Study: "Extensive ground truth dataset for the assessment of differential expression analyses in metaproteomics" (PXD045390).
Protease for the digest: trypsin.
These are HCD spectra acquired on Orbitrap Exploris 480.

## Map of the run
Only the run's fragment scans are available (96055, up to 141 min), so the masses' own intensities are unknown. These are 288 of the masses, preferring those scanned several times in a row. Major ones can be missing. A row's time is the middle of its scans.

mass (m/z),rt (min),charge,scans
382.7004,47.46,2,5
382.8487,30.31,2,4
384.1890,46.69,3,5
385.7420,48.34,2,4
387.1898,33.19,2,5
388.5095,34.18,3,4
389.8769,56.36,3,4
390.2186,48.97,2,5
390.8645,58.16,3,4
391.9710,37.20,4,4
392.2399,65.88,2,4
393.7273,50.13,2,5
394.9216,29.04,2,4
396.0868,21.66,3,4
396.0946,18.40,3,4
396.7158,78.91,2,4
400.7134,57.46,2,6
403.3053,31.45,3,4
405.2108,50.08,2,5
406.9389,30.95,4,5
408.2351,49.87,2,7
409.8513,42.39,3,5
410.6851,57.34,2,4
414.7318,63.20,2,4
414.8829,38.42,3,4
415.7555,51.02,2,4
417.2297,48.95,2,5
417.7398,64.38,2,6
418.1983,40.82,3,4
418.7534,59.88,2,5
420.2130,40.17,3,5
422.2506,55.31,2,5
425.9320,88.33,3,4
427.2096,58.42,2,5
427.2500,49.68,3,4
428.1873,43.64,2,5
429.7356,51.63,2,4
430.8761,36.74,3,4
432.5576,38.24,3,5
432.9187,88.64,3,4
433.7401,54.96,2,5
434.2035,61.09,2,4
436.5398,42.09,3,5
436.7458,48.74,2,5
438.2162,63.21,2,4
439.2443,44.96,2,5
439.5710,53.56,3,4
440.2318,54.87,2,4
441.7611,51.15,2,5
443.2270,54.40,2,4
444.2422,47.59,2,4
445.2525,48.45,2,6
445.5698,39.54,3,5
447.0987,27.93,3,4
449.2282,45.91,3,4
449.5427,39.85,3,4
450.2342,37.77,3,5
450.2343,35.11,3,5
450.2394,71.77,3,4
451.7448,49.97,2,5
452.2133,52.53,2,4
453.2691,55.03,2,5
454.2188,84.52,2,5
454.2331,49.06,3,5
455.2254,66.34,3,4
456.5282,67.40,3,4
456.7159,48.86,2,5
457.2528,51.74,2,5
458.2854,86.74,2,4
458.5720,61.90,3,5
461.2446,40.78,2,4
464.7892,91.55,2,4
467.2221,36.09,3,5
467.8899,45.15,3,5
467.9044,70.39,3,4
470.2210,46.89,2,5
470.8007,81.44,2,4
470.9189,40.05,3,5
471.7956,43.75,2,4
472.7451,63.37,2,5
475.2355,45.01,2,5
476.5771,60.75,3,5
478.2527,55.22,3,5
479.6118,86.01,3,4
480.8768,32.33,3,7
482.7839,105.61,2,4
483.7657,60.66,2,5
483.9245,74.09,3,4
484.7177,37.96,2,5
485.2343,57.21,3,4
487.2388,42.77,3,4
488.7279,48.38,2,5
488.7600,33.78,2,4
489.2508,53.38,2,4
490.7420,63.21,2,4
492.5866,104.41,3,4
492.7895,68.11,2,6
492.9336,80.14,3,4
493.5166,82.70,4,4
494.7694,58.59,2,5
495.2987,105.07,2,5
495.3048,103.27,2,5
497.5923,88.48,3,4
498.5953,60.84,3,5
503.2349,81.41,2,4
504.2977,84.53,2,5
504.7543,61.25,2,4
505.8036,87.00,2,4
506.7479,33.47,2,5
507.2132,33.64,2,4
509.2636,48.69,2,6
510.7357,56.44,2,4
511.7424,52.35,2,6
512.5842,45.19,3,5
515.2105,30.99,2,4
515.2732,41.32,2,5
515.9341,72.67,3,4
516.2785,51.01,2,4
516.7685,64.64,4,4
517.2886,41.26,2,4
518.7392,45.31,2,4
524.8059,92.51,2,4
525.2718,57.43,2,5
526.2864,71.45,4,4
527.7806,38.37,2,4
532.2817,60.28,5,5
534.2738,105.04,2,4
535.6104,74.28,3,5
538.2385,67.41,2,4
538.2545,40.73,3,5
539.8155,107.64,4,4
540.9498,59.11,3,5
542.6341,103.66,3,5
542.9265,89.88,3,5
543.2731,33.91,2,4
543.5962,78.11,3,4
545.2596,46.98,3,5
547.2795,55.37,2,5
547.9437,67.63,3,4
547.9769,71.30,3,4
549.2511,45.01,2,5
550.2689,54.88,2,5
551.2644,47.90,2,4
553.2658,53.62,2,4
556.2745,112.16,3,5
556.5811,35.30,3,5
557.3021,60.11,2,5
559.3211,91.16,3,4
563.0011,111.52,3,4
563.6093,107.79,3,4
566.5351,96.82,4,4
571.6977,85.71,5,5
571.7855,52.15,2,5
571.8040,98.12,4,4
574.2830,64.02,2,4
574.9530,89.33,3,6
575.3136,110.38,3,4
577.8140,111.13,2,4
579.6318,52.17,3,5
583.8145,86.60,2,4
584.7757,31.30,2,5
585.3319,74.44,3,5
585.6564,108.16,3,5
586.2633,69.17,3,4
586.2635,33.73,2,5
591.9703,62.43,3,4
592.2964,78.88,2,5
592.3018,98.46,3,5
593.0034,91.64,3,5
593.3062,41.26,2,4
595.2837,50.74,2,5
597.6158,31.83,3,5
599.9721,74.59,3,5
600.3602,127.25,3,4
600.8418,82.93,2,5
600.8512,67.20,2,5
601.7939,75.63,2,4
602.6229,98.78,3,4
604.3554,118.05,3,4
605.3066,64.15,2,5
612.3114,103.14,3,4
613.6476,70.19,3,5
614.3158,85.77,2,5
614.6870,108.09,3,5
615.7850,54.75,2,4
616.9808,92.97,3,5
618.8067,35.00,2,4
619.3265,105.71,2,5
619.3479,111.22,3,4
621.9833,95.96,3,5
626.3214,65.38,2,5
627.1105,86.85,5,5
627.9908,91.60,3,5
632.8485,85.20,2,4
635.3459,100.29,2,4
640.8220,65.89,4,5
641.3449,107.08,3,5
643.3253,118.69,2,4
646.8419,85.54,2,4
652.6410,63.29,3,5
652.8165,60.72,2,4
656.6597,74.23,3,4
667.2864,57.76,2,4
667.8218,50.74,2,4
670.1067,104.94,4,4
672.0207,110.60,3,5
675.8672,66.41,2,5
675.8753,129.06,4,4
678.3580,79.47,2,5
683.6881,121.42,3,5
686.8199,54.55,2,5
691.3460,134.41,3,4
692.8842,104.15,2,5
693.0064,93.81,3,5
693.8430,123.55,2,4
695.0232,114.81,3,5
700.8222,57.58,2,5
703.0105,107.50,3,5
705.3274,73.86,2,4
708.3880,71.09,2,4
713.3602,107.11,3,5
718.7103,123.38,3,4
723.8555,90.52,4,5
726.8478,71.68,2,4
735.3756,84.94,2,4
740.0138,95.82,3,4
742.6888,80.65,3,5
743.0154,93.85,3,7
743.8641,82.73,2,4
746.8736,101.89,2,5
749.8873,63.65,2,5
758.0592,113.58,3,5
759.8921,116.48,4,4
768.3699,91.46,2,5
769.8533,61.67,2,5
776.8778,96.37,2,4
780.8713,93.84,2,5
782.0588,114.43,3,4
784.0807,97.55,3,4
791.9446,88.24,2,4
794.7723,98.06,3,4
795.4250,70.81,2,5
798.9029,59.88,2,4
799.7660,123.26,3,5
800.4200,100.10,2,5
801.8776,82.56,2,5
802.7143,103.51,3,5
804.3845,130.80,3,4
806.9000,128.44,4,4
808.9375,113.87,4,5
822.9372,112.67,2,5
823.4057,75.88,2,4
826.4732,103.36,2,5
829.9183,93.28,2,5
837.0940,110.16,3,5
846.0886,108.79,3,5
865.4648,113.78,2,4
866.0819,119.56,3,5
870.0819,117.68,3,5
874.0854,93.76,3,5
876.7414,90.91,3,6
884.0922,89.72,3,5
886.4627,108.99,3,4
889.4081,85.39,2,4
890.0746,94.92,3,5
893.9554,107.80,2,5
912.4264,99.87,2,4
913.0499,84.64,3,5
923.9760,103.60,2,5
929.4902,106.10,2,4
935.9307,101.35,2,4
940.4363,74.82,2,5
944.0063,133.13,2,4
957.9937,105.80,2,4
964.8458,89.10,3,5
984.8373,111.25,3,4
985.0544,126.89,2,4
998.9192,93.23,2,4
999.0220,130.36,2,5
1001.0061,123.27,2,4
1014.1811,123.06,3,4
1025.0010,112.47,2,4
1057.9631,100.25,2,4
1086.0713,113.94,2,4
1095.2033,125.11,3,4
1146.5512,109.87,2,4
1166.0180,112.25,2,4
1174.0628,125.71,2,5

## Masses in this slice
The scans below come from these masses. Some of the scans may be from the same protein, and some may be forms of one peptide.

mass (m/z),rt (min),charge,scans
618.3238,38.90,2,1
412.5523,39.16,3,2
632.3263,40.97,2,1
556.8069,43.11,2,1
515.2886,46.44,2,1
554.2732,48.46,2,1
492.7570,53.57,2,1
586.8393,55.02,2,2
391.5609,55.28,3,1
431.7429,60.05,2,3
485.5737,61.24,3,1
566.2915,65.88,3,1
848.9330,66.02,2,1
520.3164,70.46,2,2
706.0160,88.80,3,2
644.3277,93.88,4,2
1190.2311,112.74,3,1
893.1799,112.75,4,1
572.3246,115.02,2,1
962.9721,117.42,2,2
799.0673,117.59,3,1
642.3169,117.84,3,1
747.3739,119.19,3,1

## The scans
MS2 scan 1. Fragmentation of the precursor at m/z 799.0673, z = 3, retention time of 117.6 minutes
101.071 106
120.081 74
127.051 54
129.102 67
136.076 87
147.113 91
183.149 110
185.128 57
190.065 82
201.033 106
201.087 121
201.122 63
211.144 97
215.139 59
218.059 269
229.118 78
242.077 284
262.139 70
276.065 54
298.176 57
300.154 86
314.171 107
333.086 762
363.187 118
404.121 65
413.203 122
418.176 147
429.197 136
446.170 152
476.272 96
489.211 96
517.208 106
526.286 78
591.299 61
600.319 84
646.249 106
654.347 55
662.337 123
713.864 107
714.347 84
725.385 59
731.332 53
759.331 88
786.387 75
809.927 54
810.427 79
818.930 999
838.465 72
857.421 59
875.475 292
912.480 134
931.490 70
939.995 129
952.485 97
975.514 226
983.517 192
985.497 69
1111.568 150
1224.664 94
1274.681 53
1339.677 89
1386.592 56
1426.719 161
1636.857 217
Explained peaks:
| m/z | ion |
|---|---|
| 147.113 | y1 |
| 262.139 | y2 |
| 363.187 | y3 |
| 476.272 | y4 |
| 591.299 | y5 |
| 662.337 | y6 |
| 912.480 | y8 |
| 983.517 | y9 |
| 1111.568 | y10 |
| 1224.664 | y11 |
| 1339.677 | y12 |
| 1426.719 | y13 |
| 713.864 | y13^2 |
| 1636.857 | y15 |
| 818.930 | y15^2 |
| 875.475 | y16^2 |
| 939.995 | y17^2 |
| 975.514 | y18^2 |
| 218.059 | b2 |
| 333.086 | b3 |
| 446.170 | b4 |
| 517.208 | b5 |
| 646.249 | b6 |
| 759.331 | b7 |
| 129.102 | y1-H2O |
| 809.927 | y15-H2O^2 |
| 931.490 | y17-NH3^2 |
| 190.065 | a2 |
| 418.176 | a4 |
| 489.211 | a5 |
| 183.149 | int. LP-CO |
| 185.128 | int. LA |
| 201.087 | int. AE |
| 201.122 | int. LS |
| 211.144 | int. LP |
| 215.139 | int. IT |
| 229.118 | int. DL |
| 276.065 | int. C(+57.02)D |
| 298.176 | int. PLS |
| 300.154 | int. DLA |
| 314.171 | int. LAE |
| 413.203 | int. PLSD |
| 429.197 | int. DLAE |
| 526.286 | int. PLSDL |
| 654.347 | int. PLSDLQ |
| 101.071 | immonium Q |
| 810.427 | y15-H2O^2 iso1 |
Assignment: GC(+57.02)DLAELPLSDLQAIHADITDK [99%]
From: Argininosuccinate lyase (argH, Q1MB73, Rhizobium johnstonii)

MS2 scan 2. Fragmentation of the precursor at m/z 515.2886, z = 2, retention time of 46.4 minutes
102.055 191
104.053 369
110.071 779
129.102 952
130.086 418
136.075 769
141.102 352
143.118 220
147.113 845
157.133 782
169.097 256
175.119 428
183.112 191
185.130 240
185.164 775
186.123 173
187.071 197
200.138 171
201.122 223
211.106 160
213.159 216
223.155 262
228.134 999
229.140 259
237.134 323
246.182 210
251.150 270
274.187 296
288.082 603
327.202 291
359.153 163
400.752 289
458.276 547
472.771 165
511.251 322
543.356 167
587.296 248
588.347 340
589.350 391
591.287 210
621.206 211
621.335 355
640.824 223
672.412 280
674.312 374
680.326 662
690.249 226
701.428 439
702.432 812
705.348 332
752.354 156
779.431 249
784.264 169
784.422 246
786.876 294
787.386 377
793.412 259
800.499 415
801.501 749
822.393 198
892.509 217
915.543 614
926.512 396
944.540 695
Explained peaks:
| m/z | ion |
|---|---|
| 147.113 | y1 |
| 246.182 | y2 |
| 779.431 | y6 |
| 892.509 | y7 |
| 251.150 | b2 |
| 621.335 | b5 |
| 129.102 | y1-H2O |
| 130.086 | y1-NH3 |
| 223.155 | a2 |
| 102.055 | immonium E |
| 110.071 | immonium H |
| 136.075 | immonium Y |
Assignment: HLEQIYVK [80%]
From: LuxR family transcriptional regulator (RL3744, Q1MCU6, Rhizobium johnstonii), if the peptide is right

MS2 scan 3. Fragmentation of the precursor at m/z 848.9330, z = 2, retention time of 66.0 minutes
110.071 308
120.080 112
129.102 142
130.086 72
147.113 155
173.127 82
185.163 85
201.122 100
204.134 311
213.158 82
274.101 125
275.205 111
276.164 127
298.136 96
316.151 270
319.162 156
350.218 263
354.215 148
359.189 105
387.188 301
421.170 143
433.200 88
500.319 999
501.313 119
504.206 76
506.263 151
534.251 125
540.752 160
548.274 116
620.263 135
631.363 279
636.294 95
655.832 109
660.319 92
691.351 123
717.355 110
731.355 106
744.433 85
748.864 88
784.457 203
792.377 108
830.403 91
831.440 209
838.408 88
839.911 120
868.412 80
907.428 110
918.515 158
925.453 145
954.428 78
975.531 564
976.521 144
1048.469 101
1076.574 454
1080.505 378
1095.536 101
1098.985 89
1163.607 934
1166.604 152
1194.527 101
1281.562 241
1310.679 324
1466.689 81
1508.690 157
Explained peaks:
| m/z | ion |
|---|---|
| 147.113 | y1 |
| 275.205 | y2 |
| 500.319 | y4 |
| 631.363 | y5 |
| 744.433 | y6 |
| 918.515 | y8 |
| 975.531 | y9 |
| 1076.574 | y10 |
| 1163.607 | y11 |
| 1310.679 | y12 |
| 655.832 | y12^2 |
| 691.351 | y13^2 |
| 748.864 | y14^2 |
| 792.377 | y15^2 |
| 201.122 | b2 |
| 316.151 | b3 |
| 387.188 | b4 |
| 534.251 | b5 |
| 129.102 | y1-H2O |
| 130.086 | y1-NH3 |
| 298.136 | b3-H2O |
| 173.127 | a2 |
| 359.189 | a4 |
| 506.263 | a5 |
| 839.911 | p-H2O^2 |
| 274.101 | int. SDA |
| 354.215 | int. PQK |
| 421.170 | int. SDAF |
| 120.080 | immonium F |
Assignment: LSDAFSTGSSIMPQKK [99%]
From: Argininosuccinate lyase (argH, Q1MB73, Rhizobium johnstonii)
Further peaks fit a co-eluting peptide: LVHGSC(+57.02)LASIGAVSNPDHANINDGK/3 at m/z 849.42, with y2 204.134, b2 213.158, y3 319.162, b3 350.218, y4 433.200, b9 925.453, y10 1080.505, b12 1166.604

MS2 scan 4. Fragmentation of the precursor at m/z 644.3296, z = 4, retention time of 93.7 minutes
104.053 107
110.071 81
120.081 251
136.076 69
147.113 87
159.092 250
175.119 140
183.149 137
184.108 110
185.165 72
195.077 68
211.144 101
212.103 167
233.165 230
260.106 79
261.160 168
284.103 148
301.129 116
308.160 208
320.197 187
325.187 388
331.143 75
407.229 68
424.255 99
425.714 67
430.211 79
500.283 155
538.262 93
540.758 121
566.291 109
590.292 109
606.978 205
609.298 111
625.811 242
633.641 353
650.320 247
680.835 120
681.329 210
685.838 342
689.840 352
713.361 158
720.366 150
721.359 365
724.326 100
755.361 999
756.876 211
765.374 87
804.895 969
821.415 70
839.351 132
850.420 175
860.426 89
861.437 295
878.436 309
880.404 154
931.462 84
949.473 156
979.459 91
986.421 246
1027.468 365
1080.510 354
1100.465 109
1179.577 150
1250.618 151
Explained peaks:
| m/z | ion |
|---|---|
| 175.119 | y1 |
| 500.283 | y4 |
| 720.366 | y6 |
| 821.415 | y7 |
| 878.436 | y8 |
| 949.473 | y9 |
| 650.320 | b12^2 |
| 685.838 | b13^2 |
| 721.359 | b14^2 |
| 756.876 | b15^2 |
| 566.291 | b17^3 |
| 860.426 | y8-H2O |
| 931.462 | y9-H2O |
| 110.071 | immonium H |
| 136.076 | immonium Y |
Assignment: HAIEHLDESPIGAAALAGTGYPIDR [90%]
From: Argininosuccinate lyase (argH, Q1MB73, Rhizobium johnstonii)
Further peaks fit a co-eluting peptide: NPIVMQAVTEHFAGSGFK/3 at m/z 644.99, with y1 147.113, b2 212.103, b3 325.187, b4 424.255, y7 713.361, y8 850.420, y9 979.459, y10 1080.510, y11 1179.577, y12 1250.618

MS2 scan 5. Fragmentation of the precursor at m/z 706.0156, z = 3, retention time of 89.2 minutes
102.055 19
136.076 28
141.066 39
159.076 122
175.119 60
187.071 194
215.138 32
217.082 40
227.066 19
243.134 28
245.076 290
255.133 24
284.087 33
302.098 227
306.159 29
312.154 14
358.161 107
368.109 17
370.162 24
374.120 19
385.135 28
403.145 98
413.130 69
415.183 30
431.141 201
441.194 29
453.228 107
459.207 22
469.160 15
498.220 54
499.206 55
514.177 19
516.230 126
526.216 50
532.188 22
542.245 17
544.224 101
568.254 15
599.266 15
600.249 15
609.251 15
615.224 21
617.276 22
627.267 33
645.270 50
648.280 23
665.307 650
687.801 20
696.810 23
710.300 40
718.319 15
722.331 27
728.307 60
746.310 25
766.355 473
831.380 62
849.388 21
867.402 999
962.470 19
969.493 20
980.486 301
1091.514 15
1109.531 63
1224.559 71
Explained peaks: none made
Assignment: not identified
Seems to contain ions of: GEDELTTPDFMR/2 at m/z 705.81, with y1 175.119, b2 187.071, b3 302.098, y2 306.159, b4 431.141, y3 453.228, b5 544.224, y4 568.254, b6 645.270, y5 665.307, y6 766.355, y7 867.402, y8 980.486, y9 1109.531, y10 1224.559

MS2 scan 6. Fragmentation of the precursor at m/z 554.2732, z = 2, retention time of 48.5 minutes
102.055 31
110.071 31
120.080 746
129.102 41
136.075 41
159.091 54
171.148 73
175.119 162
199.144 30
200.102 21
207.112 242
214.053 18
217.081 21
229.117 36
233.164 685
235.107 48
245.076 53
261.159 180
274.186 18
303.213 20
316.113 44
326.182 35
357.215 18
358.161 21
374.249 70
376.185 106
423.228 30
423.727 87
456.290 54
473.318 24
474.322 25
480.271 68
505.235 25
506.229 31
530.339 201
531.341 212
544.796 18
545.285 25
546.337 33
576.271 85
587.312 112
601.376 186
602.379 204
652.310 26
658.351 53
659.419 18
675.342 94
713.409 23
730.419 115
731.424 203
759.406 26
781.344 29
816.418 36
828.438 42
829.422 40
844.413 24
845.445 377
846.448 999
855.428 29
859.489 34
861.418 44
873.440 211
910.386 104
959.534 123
Explained peaks:
| m/z | ion |
|---|---|
| 175.119 | y1 |
| 274.186 | y2 |
| 587.312 | y5 |
| 658.351 | y6 |
| 816.418 | y8 |
| 873.440 | y9 |
| 235.107 | b2 |
| 855.428 | y9-H2O |
| 207.112 | a2 |
| 102.055 | immonium E |
| 120.080 | immonium F |
Assignment: SFGGTAPSEVR [99%]
From: Argininosuccinate lyase (argH, Q1MB73, Rhizobium johnstonii)
Further peaks fit a co-eluting peptide: FLDEAGVAKR/2 at m/z 553.30, with b2 261.159, y2 303.213, y3 374.249, b3 376.185, y4 473.318, y5 530.339, y6 601.376, y7 730.419, y8 845.445

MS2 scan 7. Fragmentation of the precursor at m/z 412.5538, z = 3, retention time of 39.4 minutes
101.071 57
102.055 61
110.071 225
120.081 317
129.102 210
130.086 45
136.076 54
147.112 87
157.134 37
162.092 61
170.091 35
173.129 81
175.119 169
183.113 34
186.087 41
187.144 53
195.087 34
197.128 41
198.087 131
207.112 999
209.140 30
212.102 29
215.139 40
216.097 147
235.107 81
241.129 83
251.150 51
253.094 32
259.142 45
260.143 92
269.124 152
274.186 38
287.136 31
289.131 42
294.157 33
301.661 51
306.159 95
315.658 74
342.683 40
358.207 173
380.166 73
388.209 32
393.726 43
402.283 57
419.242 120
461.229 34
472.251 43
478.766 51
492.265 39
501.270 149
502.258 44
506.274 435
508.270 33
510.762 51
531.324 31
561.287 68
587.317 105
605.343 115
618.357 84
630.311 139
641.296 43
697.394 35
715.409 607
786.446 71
Against scan 6, the neutral mass is about 128.11 Da heavier. Recurring here: that scan's b2. Moved by the same mass: scan 6's y2 to 402.283 (y3 here), y5 to 715.409 (y6 here), y6 to 786.446 (y7 here).
Explained peaks:
| m/z | ion |
|---|---|
| 147.112 | y1 |
| 402.283 | y3 |
| 531.324 | y4 |
| 618.357 | y5 |
| 715.409 | y6 |
| 358.207 | y6^2 |
| 786.446 | y7 |
| 393.726 | y7^2 |
| 501.270 | y10^2 |
| 235.107 | b2 |
| 129.102 | y1-H2O |
| 130.086 | y1-NH3 |
| 697.394 | y6-H2O |
| 492.265 | y10-H2O^2 |
| 207.112 | a2 |
| 198.087 | int. GGT-H2O |
| 216.097 | int. GGT |
| 287.136 | int. GGTA |
| 472.251 | int. SEVR |
| 102.055 | immonium E |
| 120.081 | immonium F |
Assignment: SFGGTAPSEVRK [90%]
From: a variant or close relative of Argininosuccinate lyase (argH, Q1MB73, Rhizobium johnstonii)
Further peaks fit a co-eluting peptide: LHHGGQVSLMR/3 at m/z 412.22, with y1 175.119, b2 251.150, y2 306.159, b3 388.209, y3 419.242, y4 506.274, y5 605.343, b6 630.311

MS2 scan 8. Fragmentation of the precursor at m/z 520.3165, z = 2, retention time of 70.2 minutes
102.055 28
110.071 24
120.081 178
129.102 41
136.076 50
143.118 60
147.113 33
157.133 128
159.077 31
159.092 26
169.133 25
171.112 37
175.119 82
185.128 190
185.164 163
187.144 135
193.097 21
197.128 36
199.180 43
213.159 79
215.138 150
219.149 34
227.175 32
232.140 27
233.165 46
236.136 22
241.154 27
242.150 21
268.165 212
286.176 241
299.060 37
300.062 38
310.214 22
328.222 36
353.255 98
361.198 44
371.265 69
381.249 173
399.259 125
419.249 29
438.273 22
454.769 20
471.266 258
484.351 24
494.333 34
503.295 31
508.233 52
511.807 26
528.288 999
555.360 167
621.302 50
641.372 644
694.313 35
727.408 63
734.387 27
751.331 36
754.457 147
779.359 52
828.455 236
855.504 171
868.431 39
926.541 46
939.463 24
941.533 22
Explained peaks:
| m/z | ion |
|---|---|
| 175.119 | y1 |
| 232.140 | y2 |
| 471.266 | y5 |
| 236.136 | y5^2 |
| 528.288 | y6 |
| 641.372 | y7 |
| 754.457 | y8 |
| 855.504 | y9 |
| 926.541 | y10 |
| 185.128 | b2 |
| 286.176 | b3 |
| 399.259 | b4 |
| 419.249 | y9-H2O^2 |
| 454.769 | y10-H2O^2 |
| 268.165 | b3-H2O |
| 381.249 | b4-H2O |
| 494.333 | b5-H2O |
| 157.133 | a2 |
| 371.265 | a4 |
| 511.807 | p-NH3^2 |
| 143.118 | int. IG-CO |
| 171.112 | int. IG |
| 187.144 | int. TL-CO |
| 197.128 | int. TL-H2O |
| 199.180 | int. LI-CO |
| 215.138 | int. TL |
| 227.175 | int. LI |
| 310.214 | int. TLI-H2O |
| 328.222 | int. TLI |
Assignment: LATLIGPAAGR [99%]
From: Argininosuccinate lyase (argH, Q1MB73, Rhizobium johnstonii)
Further peaks fit a co-eluting peptide: VLTGDPVALR/2 at m/z 520.81, with b2 213.159, y5 555.360, y7 727.408, y8 828.455, y9 941.533

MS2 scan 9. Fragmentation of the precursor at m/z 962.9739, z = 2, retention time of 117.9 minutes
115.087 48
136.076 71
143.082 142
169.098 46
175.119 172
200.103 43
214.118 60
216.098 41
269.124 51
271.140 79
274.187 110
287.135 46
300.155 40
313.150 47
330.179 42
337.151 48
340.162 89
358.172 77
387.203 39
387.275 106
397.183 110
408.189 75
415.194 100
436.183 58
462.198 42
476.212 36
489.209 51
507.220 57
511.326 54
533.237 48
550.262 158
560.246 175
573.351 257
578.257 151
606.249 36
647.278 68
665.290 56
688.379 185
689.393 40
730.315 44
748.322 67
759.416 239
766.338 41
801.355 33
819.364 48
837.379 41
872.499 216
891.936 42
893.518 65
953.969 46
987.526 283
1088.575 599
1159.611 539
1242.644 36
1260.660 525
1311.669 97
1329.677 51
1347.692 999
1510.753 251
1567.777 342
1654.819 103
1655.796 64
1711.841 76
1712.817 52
Explained peaks:
| m/z | ion |
|---|---|
| 175.119 | y1 |
| 274.187 | y2 |
| 387.275 | y3 |
| 573.351 | y4 |
| 688.379 | y5 |
| 759.416 | y6 |
| 872.499 | y7 |
| 987.526 | y8 |
| 1088.575 | y9 |
| 1159.611 | y10 |
| 1260.660 | y11 |
| 1347.692 | y12 |
| 1510.753 | y13 |
| 1567.777 | y14 |
| 1654.819 | y15 |
| 1711.841 | y16 |
| 891.936 | y17^2 |
| 143.082 | b2 |
| 214.118 | b3 |
| 271.140 | b4 |
| 358.172 | b5 |
| 415.194 | b6 |
| 578.257 | b7 |
| 665.290 | b8 |
| 766.338 | b9 |
| 837.379 | b10 |
| 1242.644 | y11-H2O |
| 1329.677 | y12-H2O |
| 340.162 | b5-H2O |
| 397.183 | b6-H2O |
| 560.246 | b7-H2O |
| 647.278 | b8-H2O |
| 748.322 | b9-H2O |
| 819.364 | b10-H2O |
| 115.087 | a2 |
| 330.179 | a5 |
| 550.262 | a7 |
| 953.969 | p-H2O^2 |
| 200.103 | int. AAG |
| 216.098 | int. AGS |
| 287.135 | int. AAGS |
| 300.155 | int. DLA |
| 136.076 | immonium Y |
Assignment: AAAGSGYSTATDLADWLVR [99%]
From: Argininosuccinate lyase (argH, Q1MB73, Rhizobium johnstonii)

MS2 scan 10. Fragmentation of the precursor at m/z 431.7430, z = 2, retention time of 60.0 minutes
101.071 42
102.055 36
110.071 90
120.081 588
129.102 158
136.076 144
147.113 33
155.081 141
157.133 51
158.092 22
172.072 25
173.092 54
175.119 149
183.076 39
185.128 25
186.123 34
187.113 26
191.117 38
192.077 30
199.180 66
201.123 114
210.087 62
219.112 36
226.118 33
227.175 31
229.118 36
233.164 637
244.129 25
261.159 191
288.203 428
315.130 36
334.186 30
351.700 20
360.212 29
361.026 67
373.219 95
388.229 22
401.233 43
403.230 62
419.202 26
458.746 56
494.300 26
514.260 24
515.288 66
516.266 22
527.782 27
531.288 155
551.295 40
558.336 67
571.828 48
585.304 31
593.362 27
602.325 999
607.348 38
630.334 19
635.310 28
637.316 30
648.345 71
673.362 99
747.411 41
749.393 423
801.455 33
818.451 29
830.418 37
Explained peaks:
| m/z | ion |
|---|---|
| 175.119 | y1 |
| 288.203 | y2 |
| 403.230 | y3 |
| 531.288 | y4 |
| 602.325 | y5 |
| 749.393 | y6 |
| 261.159 | b2 |
| 158.092 | y1-NH3 |
| 514.260 | y4-NH3 |
| 585.304 | y5-NH3 |
| 233.164 | a2 |
| 191.117 | int. FA-CO |
| 201.123 | int. DI-CO |
| 219.112 | int. FA |
| 229.118 | int. DI |
| 315.130 | int. AQD |
| 101.071 | immonium Q |
| 120.081 | immonium F |
Assignment: LFAQDIR [98%]
From: Argininosuccinate lyase (argH, Q1MB73, Rhizobium johnstonii)

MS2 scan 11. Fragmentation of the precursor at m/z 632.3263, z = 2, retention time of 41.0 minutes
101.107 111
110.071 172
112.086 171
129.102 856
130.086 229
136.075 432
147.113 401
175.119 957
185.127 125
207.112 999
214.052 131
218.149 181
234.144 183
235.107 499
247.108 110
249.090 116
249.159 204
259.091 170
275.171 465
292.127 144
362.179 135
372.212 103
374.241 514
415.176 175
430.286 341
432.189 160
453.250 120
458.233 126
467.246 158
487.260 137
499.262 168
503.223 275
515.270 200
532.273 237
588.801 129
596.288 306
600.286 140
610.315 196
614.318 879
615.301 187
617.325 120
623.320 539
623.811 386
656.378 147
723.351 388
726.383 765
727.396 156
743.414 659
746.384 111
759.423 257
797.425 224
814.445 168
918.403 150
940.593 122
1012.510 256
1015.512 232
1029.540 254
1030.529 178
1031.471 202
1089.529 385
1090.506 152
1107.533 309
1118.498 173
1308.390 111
Relative to scan 6, this peptide measures about 156.11 Da heavier. Shared peaks include that scan's b2 and y1. Shifted by that mass: that scan's y2 to 430.286 (y3 here), y5 to 743.414 (y6 here), y6 to 814.445 (y7 here), y9 to 1029.540 (y10 here).
Explained peaks:
| m/z | ion |
|---|---|
| 175.119 | y1 |
| 430.286 | y3 |
| 743.414 | y6 |
| 372.212 | y6^2 |
| 814.445 | y7 |
| 1029.540 | y10 |
| 515.270 | y10^2 |
| 588.801 | y11^2 |
| 235.107 | b2 |
| 292.127 | b3 |
| 1089.529 | b11 |
| 726.383 | y6-NH3 |
| 797.425 | y7-NH3 |
| 1012.510 | y10-NH3 |
| 432.189 | b5-H2O |
| 503.223 | b6-H2O |
| 207.112 | a2 |
| 623.320 | p-H2O^2 |
| 623.811 | p-NH3^2 |
| 112.086 | immonium R-NH3 |
Assignment: SFGGTAPSEVRR [95%]
From: Argininosuccinate lyase (argH, Q1MB73, Rhizobium johnstonii)

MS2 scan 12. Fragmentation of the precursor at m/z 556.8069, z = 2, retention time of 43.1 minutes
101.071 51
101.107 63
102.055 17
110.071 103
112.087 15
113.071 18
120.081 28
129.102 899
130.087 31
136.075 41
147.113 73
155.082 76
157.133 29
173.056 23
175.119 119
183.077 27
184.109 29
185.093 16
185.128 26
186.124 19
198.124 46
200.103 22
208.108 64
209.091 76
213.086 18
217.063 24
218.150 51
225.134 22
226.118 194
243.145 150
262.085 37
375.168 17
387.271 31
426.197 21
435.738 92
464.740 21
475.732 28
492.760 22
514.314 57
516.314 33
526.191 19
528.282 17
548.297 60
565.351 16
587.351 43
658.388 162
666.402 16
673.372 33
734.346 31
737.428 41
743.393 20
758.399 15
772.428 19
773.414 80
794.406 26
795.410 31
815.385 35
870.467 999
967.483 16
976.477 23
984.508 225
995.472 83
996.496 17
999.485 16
Explained peaks:
| m/z | ion |
|---|---|
| 175.119 | y1 |
| 387.271 | y3 |
| 516.314 | y4 |
| 587.351 | y5 |
| 658.388 | y6 |
| 773.414 | y7 |
| 870.467 | y8 |
| 435.738 | y8^2 |
| 984.508 | y9 |
| 492.760 | y9^2 |
| 243.145 | b2 |
| 967.483 | y9-NH3 |
| 225.134 | b2-H2O |
| 226.118 | b2-NH3 |
| 101.107 | a1 |
| 548.297 | p-NH3^2 |
| 185.093 | int. PD-CO |
| 213.086 | int. PD |
| 102.055 | immonium E |
| 112.087 | immonium R-NH3 |
Assignment: KNPDAAELVR [99%]
From: Argininosuccinate lyase (argH, Q1MB73, Rhizobium johnstonii)

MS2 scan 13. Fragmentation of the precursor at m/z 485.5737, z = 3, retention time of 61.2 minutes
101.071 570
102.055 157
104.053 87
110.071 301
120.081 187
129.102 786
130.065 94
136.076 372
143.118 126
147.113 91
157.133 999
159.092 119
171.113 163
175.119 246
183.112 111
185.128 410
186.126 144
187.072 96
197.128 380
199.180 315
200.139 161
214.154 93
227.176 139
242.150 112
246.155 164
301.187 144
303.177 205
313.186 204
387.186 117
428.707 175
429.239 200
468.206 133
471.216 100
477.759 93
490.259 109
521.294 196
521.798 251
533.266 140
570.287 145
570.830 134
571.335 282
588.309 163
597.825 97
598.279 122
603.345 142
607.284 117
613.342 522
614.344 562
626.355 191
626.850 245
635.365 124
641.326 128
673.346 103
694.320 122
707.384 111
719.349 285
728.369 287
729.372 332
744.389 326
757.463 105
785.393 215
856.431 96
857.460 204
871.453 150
Explained peaks:
| m/z | ion |
|---|---|
| 175.119 | y1 |
| 246.155 | y2 |
| 588.309 | y5 |
| 719.349 | y6 |
| 428.707 | y7^2 |
| 607.284 | y10^2 |
| 242.150 | b2 |
| 598.279 | y10-H2O^2 |
| 468.206 | b4-H2O |
| 101.071 | a1 |
| 214.154 | a2 |
| 102.055 | immonium E |
| 104.053 | immonium M |
| 110.071 | immonium H |
Assignment: QLEDIHMNVEAR [99%]
From: Argininosuccinate lyase (argH, Q1MB73, Rhizobium johnstonii)
Further peaks fit a co-eluting peptide: ALQVALKDPNVGAR/3 at m/z 484.62, with b2 185.128, y3 303.177, b3 313.186, y6 613.342, y7 728.369

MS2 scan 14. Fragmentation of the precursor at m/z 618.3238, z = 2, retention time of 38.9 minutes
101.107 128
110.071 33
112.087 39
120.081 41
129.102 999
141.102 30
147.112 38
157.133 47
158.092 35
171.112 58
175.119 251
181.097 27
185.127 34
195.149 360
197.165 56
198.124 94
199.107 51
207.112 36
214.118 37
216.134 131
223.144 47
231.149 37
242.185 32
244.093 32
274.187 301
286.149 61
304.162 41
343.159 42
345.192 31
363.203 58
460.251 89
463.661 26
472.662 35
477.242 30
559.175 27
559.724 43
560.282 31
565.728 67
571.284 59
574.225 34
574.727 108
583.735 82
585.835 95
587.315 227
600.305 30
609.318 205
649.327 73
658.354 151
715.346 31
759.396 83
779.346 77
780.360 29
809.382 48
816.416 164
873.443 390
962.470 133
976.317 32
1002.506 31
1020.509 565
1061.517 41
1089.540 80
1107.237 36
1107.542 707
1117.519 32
Compared with scan 6, the neutral mass is about 128.10 Da heavier. The peaks in common include scan 6's y1, y2, y5, y6, y8 and y9. Shifted by that mass: scan 6's b2 to 363.203 (b3 here).
Explained peaks:
| m/z | ion |
|---|---|
| 175.119 | y1 |
| 274.187 | y2 |
| 587.315 | y5 |
| 658.354 | y6 |
| 759.396 | y7 |
| 816.416 | y8 |
| 873.443 | y9 |
| 1020.509 | y10 |
| 1107.542 | y11 |
| 216.134 | b2 |
| 363.203 | b3 |
| 477.242 | b5 |
| 649.327 | b7 |
| 1061.517 | b11 |
| 158.092 | y1-NH3 |
| 1002.506 | y10-H2O |
| 1089.540 | y11-H2O |
| 198.124 | b2-H2O |
| 199.107 | b2-NH3 |
| 345.192 | b3-H2O |
| 560.282 | b6-H2O |
| 101.107 | a1 |
| 609.318 | p-H2O^2 |
| 112.087 | immonium R-NH3 |
| 120.081 | immonium F |
Assignment: KSFGGTAPSEVR [99%]
From: Argininosuccinate lyase (argH, Q1MB73, Rhizobium johnstonii)

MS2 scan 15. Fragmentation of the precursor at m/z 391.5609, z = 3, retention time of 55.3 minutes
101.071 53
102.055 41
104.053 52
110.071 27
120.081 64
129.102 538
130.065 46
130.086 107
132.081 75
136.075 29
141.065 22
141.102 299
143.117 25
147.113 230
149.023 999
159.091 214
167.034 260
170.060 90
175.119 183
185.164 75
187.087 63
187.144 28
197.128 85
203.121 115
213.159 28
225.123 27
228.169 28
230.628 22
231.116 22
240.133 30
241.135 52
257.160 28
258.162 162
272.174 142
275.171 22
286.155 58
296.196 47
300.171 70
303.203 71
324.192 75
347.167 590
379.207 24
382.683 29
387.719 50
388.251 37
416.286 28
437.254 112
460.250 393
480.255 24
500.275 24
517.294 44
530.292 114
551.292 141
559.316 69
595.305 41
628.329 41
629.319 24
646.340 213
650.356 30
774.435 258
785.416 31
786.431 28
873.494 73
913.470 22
Explained peaks:
| m/z | ion |
|---|---|
| 147.113 | y1 |
| 275.171 | y2 |
| 388.251 | y3 |
| 517.294 | y4 |
| 646.340 | y5 |
| 774.435 | y6 |
| 387.719 | y6^2 |
| 873.494 | y7 |
| 437.254 | y7^2 |
| 530.292 | y8^2 |
| 300.171 | b2 |
| 785.416 | b6 |
| 129.102 | y1-H2O |
| 130.086 | y1-NH3 |
| 257.160 | y2-H2O |
| 500.275 | y4-NH3 |
| 628.329 | y5-H2O |
| 629.319 | y5-NH3 |
| 379.207 | y6-NH3^2 |
| 272.174 | a2 |
| 101.071 | immonium Q |
| 102.055 | immonium E |
| 159.091 | immonium W |
Assignment: LWVKEELQK [99%]
From: Argininosuccinate lyase (argH, Q1MB73, Rhizobium johnstonii)

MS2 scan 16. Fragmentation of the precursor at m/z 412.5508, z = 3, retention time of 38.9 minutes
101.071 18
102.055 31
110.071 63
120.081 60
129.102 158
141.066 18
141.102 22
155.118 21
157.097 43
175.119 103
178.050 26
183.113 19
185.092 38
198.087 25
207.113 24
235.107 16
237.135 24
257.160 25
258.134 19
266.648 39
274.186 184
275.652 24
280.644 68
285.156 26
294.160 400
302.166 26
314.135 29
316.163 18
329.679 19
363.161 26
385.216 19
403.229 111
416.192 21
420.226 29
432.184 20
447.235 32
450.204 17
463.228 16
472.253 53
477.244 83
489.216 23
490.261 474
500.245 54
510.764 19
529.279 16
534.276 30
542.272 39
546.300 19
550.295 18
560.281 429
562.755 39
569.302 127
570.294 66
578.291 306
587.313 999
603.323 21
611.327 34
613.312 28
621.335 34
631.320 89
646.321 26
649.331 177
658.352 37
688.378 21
The same neutral mass as scan 14, in a different charge state and at about the same time. The peaks in common include scan 14's b5, b7, y1, y2, y5 and y6.
Explained peaks:
| m/z | ion |
|---|---|
| 175.119 | y1 |
| 274.186 | y2 |
| 403.229 | y3 |
| 490.261 | y4 |
| 587.313 | y5 |
| 294.160 | y5^2 |
| 658.352 | y6 |
| 329.679 | y6^2 |
| 510.764 | y10^2 |
| 420.226 | b4 |
| 477.244 | b5 |
| 578.291 | b6 |
| 649.331 | b7 |
| 257.160 | y2-NH3 |
| 385.216 | y3-H2O |
| 472.253 | y4-H2O |
| 569.302 | y5-H2O |
| 570.294 | y5-NH3 |
| 285.156 | y5-H2O^2 |
| 560.281 | b6-H2O |
| 280.644 | b6-H2O^2 |
| 631.320 | b7-H2O |
| 316.163 | b7-H2O^2 |
| 550.295 | a6 |
| 621.335 | a7 |
| 157.097 | int. PS-CO |
| 185.092 | int. PS |
| 207.113 | int. SF-CO |
| 235.107 | int. SF |
| 314.135 | int. PSE |
| 102.055 | immonium E |
| 120.081 | immonium F |
Assignment: KSFGGTAPSEVR [99%]
From: Argininosuccinate lyase (argH, Q1MB73, Rhizobium johnstonii)

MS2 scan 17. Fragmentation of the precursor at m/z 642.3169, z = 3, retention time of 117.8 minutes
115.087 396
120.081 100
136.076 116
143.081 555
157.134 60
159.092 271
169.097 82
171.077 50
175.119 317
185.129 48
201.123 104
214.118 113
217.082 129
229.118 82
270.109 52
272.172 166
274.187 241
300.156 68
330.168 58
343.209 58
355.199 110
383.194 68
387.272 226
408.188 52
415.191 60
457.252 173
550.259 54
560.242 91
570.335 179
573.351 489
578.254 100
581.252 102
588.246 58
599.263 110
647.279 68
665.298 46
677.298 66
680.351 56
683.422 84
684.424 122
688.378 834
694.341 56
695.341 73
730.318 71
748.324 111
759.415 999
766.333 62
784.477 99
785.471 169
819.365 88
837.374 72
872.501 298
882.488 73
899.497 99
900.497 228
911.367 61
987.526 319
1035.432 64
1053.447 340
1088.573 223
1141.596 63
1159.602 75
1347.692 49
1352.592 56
The same neutral mass as scan 9, in a different charge state and at about the same time. Recurring here: that scan's y4, y5, y6, y7, y8, y9, y10 and y12.
Explained peaks:
| m/z | ion |
|---|---|
| 175.119 | y1 |
| 274.187 | y2 |
| 387.272 | y3 |
| 573.351 | y4 |
| 688.378 | y5 |
| 759.415 | y6 |
| 872.501 | y7 |
| 987.526 | y8 |
| 1088.573 | y9 |
| 1159.602 | y10 |
| 1347.692 | y12 |
| 143.081 | b2 |
| 214.118 | b3 |
| 415.191 | b6 |
| 578.254 | b7 |
| 766.333 | b9 |
| 837.374 | b10 |
| 1053.447 | b12 |
| 1352.592 | b15 |
| 1141.596 | y10-H2O |
| 560.242 | b7-H2O |
| 647.279 | b8-H2O |
| 748.324 | b9-H2O |
| 819.365 | b10-H2O |
| 1035.432 | b12-H2O |
| 115.087 | a2 |
| 550.259 | a7 |
| 157.134 | int. LA-CO |
| 185.129 | int. LA |
| 201.123 | int. DL-CO |
| 217.082 | int. TD |
| 229.118 | int. DL |
| 300.156 | int. DLA |
| 330.168 | int. TDL |
| 136.076 | immonium Y |
| 159.092 | immonium W |
Assignment: AAAGSGYSTATDLADWLVR [99%]
From: Argininosuccinate lyase (argH, Q1MB73, Rhizobium johnstonii)

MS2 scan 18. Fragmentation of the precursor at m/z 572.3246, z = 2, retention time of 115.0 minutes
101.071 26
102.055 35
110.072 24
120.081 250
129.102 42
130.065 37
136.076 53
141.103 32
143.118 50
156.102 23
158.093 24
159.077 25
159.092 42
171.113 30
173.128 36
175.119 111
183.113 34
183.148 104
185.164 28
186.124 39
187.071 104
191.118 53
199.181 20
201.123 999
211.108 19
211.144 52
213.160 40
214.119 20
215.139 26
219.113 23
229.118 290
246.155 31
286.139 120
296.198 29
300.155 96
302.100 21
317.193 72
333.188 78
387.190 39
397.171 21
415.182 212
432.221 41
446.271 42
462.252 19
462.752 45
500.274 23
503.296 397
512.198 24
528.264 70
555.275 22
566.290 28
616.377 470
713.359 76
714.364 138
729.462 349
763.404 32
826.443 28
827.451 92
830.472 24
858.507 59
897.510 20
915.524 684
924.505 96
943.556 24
Explained peaks:
| m/z | ion |
|---|---|
| 175.119 | y1 |
| 246.155 | y2 |
| 333.188 | y3 |
| 446.271 | y4 |
| 503.296 | y5 |
| 616.377 | y6 |
| 729.462 | y7 |
| 858.507 | y8 |
| 915.524 | y9 |
| 229.118 | b2 |
| 286.139 | b3 |
| 415.182 | b4 |
| 528.264 | b5 |
| 158.093 | y1-NH3 |
| 897.510 | y9-H2O |
| 211.108 | b2-H2O |
| 397.171 | b4-H2O |
| 201.123 | a2 |
| 387.190 | a4 |
| 500.274 | a5 |
| 143.118 | int. IG-CO |
| 159.077 | int. SA |
| 171.113 | int. IG |
| 187.071 | int. GE |
| 300.155 | int. IGE |
| 102.055 | immonium E |
Assignment: DIGEILGLSAR [99%]
From: LuxR family transcriptional regulator (RL3744, Q1MCU6, Rhizobium johnstonii)

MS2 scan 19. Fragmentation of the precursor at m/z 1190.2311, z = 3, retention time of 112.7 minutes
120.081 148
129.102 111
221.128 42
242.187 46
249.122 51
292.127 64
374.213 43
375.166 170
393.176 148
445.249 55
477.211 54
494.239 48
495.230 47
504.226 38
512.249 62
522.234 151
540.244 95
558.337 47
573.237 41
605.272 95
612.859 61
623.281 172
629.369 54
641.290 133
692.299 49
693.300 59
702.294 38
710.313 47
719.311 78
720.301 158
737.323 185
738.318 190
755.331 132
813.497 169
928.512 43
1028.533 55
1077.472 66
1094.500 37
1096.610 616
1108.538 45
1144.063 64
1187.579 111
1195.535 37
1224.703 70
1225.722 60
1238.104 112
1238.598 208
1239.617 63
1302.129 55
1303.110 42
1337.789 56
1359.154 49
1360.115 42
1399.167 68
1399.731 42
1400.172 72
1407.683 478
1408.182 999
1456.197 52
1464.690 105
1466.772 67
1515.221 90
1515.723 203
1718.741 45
Explained peaks:
| m/z | ion |
|---|---|
| 374.213 | y3 |
| 445.249 | y4 |
| 558.337 | y5 |
| 629.369 | y6 |
| 813.497 | y8 |
| 928.512 | y9 |
| 1096.610 | y11 |
| 1224.703 | y12 |
| 612.859 | y12^2 |
| 1337.789 | y13 |
| 1028.533 | y20^2 |
| 1108.538 | y21^2 |
| 1144.063 | y22^2 |
| 1187.579 | y23^2 |
| 1238.104 | y24^2 |
| 1302.129 | y25^2 |
| 1359.154 | y26^2 |
| 1407.683 | y27^2 |
| 1464.690 | y28^2 |
| 1515.221 | y29^2 |
| 292.127 | b3 |
| 393.176 | b4 |
| 540.244 | b5 |
| 641.290 | b6 |
| 755.331 | b7 |
| 1094.500 | b10 |
| 1195.535 | b11 |
| 1399.167 | y27-NH3^2 |
| 1456.197 | y28-NH3^2 |
| 375.166 | b4-H2O |
| 522.234 | b5-H2O |
| 623.281 | b6-H2O |
| 737.323 | b7-H2O |
| 738.318 | b7-NH3 |
| 1077.472 | b10-NH3 |
| 512.249 | a5 |
| 221.128 | int. FT-CO |
| 242.187 | int. LK |
| 249.122 | int. FT |
| 120.081 | immonium F |
| 1238.598 | y24^2 iso1 |
| 1408.182 | y27^2 iso1 |
| 1515.723 | y29^2 iso1 |
Assignment: SGFTFTNPNQTSAC(+57.02)GC(+57.02)GESVELKPADLAALAAQR [99%]
From: HesB nitrogen fixation family protein (sufA, Q1MG59, Rhizobium johnstonii)

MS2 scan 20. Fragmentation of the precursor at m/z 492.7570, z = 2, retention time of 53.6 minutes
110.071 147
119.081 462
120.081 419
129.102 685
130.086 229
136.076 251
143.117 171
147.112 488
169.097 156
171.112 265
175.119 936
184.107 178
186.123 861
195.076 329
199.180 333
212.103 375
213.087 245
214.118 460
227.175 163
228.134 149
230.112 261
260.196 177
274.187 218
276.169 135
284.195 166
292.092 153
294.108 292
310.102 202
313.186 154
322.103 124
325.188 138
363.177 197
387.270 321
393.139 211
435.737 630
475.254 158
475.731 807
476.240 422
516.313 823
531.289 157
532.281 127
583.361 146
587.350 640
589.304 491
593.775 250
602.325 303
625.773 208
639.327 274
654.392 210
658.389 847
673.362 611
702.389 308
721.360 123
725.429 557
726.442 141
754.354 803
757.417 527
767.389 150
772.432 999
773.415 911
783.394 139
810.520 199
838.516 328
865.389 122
Compared with scan 12, the neutral mass is about 128.10 Da lighter. Recurring here: that scan's y1, y3, y4, y5, y6, y7 and y8^2.
Explained peaks:
| m/z | ion |
|---|---|
| 175.119 | y1 |
| 274.187 | y2 |
| 387.270 | y3 |
| 516.313 | y4 |
| 587.350 | y5 |
| 658.389 | y6 |
| 773.415 | y7 |
| 435.737 | y8^2 |
| 212.103 | b2 |
| 195.076 | b2-NH3 |
| 310.102 | b3-NH3 |
| 184.107 | a2 |
Assignment: NPDAAELVR [99%]
From: Argininosuccinate lyase (argH, Q1MB73, Rhizobium johnstonii)
Further peaks fit a co-eluting peptide: NVVAAGLADR/2 at m/z 493.27, with b2 214.118, b3 313.186, y5 531.289, y6 602.325, y7 673.362, y8 772.432

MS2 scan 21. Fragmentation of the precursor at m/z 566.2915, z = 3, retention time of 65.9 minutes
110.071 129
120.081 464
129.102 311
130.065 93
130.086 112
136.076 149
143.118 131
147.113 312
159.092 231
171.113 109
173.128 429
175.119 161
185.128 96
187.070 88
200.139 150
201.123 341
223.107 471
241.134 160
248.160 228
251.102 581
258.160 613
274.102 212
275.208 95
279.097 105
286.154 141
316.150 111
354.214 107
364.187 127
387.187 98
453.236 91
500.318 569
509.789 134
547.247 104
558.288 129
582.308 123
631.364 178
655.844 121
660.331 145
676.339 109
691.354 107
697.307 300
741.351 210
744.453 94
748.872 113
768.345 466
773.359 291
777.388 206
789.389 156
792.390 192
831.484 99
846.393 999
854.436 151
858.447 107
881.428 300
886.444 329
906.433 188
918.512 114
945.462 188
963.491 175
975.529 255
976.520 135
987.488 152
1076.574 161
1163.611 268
The same neutral mass as scan 3, in a different charge state and at about the same time. The peaks in common include scan 3's y8, y9, y10, y11, y12^2, y13^2, y14^2 and y15^2.
Explained peaks:
| m/z | ion |
|---|---|
| 147.113 | y1 |
| 275.208 | y2 |
| 500.318 | y4 |
| 631.364 | y5 |
| 744.453 | y6 |
| 831.484 | y7 |
| 918.512 | y8 |
| 975.529 | y9 |
| 1076.574 | y10 |
| 1163.611 | y11 |
| 582.308 | y11^2 |
| 655.844 | y12^2 |
| 691.354 | y13^2 |
| 748.872 | y14^2 |
| 792.390 | y15^2 |
| 201.123 | b2 |
| 316.150 | b3 |
| 387.187 | b4 |
| 129.102 | y1-H2O |
| 130.086 | y1-NH3 |
| 173.128 | a2 |
| 274.102 | int. SDA |
| 354.214 | int. PQK |
| 120.081 | immonium F |
Assignment: LSDAFSTGSSIMPQKK [99%]
From: Argininosuccinate lyase (argH, Q1MB73, Rhizobium johnstonii)
Further peaks fit a co-eluting peptide: SYLAFC(+57.02)NTR/2 at m/z 566.27, with y1 175.119, b2 251.102, b3 364.187, y5 697.307, y6 768.345, y7 881.428

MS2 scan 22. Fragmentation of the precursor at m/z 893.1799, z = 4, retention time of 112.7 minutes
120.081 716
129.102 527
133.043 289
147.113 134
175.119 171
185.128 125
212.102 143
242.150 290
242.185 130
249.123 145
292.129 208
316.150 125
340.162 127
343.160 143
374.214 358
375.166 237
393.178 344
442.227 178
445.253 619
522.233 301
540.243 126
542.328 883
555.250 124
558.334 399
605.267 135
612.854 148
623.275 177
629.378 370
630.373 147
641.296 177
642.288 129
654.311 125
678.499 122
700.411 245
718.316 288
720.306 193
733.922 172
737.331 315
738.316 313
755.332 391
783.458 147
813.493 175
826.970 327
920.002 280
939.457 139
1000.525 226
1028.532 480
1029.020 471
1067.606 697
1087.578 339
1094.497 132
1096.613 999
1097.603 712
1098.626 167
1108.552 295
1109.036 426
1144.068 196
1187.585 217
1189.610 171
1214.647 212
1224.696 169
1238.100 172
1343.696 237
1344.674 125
Explained peaks:
| m/z | ion |
|---|---|
| 175.119 | y1 |
| 374.214 | y3 |
| 445.253 | y4 |
| 558.334 | y5 |
| 629.378 | y6 |
| 700.411 | y7 |
| 813.493 | y8 |
| 1096.613 | y11 |
| 1224.696 | y12 |
| 612.854 | y12^2 |
| 733.922 | y14^2 |
| 783.458 | y15^2 |
| 826.970 | y16^2 |
| 920.002 | y18^2 |
| 1028.532 | y20^2 |
| 1108.552 | y21^2 |
| 1144.068 | y22^2 |
| 1187.585 | y23^2 |
| 1238.100 | y24^2 |
| 292.129 | b3 |
| 393.178 | b4 |
| 540.243 | b5 |
| 641.296 | b6 |
| 755.332 | b7 |
| 1094.497 | b10 |
| 375.166 | b4-H2O |
| 522.233 | b5-H2O |
| 623.275 | b6-H2O |
| 737.331 | b7-H2O |
| 738.316 | b7-NH3 |
| 185.128 | int. LA |
| 212.102 | int. NP |
| 242.185 | int. LK |
| 249.123 | int. FT |
| 316.150 | int. ESV |
| 340.162 | int. PNQ |
| 120.081 | immonium F |
| 133.043 | immonium C(cam) |
Assignment: SGFTFTNPNQTSAC(+57.02)GC(+57.02)GESVELKPADLAALAAQR at M+1 [98%]
From: HesB nitrogen fixation family protein (sufA, Q1MG59, Rhizobium johnstonii)

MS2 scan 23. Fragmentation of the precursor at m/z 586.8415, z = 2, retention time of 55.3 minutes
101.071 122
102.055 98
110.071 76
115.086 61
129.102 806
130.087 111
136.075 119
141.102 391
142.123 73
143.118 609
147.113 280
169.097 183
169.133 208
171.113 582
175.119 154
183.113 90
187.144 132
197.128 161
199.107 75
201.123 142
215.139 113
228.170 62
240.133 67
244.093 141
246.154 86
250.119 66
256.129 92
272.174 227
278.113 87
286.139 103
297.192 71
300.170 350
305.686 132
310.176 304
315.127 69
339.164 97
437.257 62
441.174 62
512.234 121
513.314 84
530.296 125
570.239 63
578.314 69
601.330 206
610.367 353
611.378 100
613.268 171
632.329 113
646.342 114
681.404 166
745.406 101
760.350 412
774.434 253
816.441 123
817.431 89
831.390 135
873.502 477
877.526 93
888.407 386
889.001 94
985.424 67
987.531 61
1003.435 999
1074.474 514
The same neutral mass as scan 15, at another charge and at about the same time. The peaks in common include scan 15's b2, y1, y5, y6, y7, y7^2 and y8^2.
Explained peaks:
| m/z | ion |
|---|---|
| 147.113 | y1 |
| 646.342 | y5 |
| 774.434 | y6 |
| 873.502 | y7 |
| 437.257 | y7^2 |
| 530.296 | y8^2 |
| 300.170 | b2 |
| 129.102 | y1-H2O |
| 130.087 | y1-NH3 |
| 272.174 | a2 |
| 101.071 | immonium Q |
| 102.055 | immonium E |
Assignment: LWVKEELQK [90%]
From: Argininosuccinate lyase (argH, Q1MB73, Rhizobium johnstonii)
Further peaks fit a co-eluting peptide: VADGAFTSDYK/2 at m/z 587.27, with b2 171.113, b3 286.139, y2 310.176, y4 512.234, y6 760.350, y7 831.390, y8 888.407, y9 1003.435, y10 1074.474

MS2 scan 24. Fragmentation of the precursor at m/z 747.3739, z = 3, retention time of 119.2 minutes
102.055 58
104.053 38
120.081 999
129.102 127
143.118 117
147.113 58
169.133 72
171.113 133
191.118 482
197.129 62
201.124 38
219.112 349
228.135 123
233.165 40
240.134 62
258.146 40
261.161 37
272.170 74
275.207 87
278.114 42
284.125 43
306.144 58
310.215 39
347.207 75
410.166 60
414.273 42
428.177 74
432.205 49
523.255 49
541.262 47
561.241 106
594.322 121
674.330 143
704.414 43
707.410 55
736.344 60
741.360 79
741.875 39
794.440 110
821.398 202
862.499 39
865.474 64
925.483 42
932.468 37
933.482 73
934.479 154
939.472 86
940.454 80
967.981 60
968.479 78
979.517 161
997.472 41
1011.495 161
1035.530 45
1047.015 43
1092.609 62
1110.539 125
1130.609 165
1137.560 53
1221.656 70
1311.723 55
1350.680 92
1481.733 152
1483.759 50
Explained peaks:
| m/z | ion |
|---|---|
| 147.113 | y1 |
| 275.207 | y2 |
| 594.322 | y5 |
| 707.410 | y6 |
| 794.440 | y7 |
| 865.474 | y8 |
| 979.517 | y9 |
| 1092.609 | y10 |
| 1221.656 | y11 |
| 1350.680 | y12 |
| 1481.733 | y13 |
| 741.360 | y13^2 |
| 939.472 | y17^2 |
| 967.981 | y18^2 |
| 1011.495 | y19^2 |
| 1047.015 | y20^2 |
| 219.112 | b2 |
| 306.144 | b3 |
| 129.102 | y1-H2O |
| 191.118 | a2 |
| 201.124 | int. SI |
| 240.134 | int. SIG-H2O |
| 258.146 | int. SIG |
| 284.125 | int. PDA |
| 102.055 | immonium E |
| 104.053 | immonium M |
| 120.081 | immonium F |
| 968.479 | y18^2 iso1 |
Assignment: FASGPDAIMEEINASIGFDKK [90%]
From: Argininosuccinate lyase (argH, Q1MB73, Rhizobium johnstonii)
Further peaks fit a co-eluting peptide: VAGFPQEHMLPVLFIEC(+57.02)PR/3 at m/z 747.38, with b2 171.113, b3 228.135, y2 272.170, y3 432.205, y4 561.241, y5 674.330, y6 821.398, y7 934.479, b10 1110.539, y9 1130.609

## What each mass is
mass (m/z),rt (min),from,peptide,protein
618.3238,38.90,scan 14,KSFGGTAPSEVR,argH
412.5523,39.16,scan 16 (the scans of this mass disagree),KSFGGTAPSEVR,argH
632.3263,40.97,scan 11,SFGGTAPSEVRR,argH
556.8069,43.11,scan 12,KNPDAAELVR,argH
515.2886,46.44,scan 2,HLEQIYVK (uncertain),"LuxR family transcriptional regulator (Q1MCU6), if the peptide is right"
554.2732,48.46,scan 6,SFGGTAPSEVR,argH
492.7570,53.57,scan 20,NPDAAELVR,argH
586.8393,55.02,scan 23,LWVKEELQK,argH
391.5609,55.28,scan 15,LWVKEELQK,argH
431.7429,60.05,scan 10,LFAQDIR,argH
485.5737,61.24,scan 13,QLEDIHMNVEAR,argH
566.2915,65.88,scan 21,LSDAFSTGSSIMPQKK,argH
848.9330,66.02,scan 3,LSDAFSTGSSIMPQKK,argH
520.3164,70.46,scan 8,LATLIGPAAGR,argH
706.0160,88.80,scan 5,no label,-
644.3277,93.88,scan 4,HAIEHLDESPIGAAALAGTGYPIDR,argH
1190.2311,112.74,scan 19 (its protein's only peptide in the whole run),SGFTFTNPNQTSAC(+57.02)GC(+57.02)GESVELKPADLAALAAQR,sufA (rests on one peptide)
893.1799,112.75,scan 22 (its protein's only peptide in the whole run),SGFTFTNPNQTSAC(+57.02)GC(+57.02)GESVELKPADLAALAAQR at M+1,sufA (rests on one peptide)
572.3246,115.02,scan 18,DIGEILGLSAR,LuxR family transcriptional regulator (Q1MCU6)
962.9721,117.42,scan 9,AAAGSGYSTATDLADWLVR,argH
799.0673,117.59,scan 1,GC(+57.02)DLAELPLSDLQAIHADITDK,argH
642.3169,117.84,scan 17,AAAGSGYSTATDLADWLVR,argH
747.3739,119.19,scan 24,FASGPDAIMEEINASIGFDKK,argH

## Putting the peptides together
- Scans 1, 3, 4, 6, 7, 8, 9, 10, 11, 12, 13, 14, 15, 16, 17, 20, 21, 23 and 24: 15 peptides of Argininosuccinate lyase (argH, Q1MB73, Rhizobium johnstonii) or of its close relatives.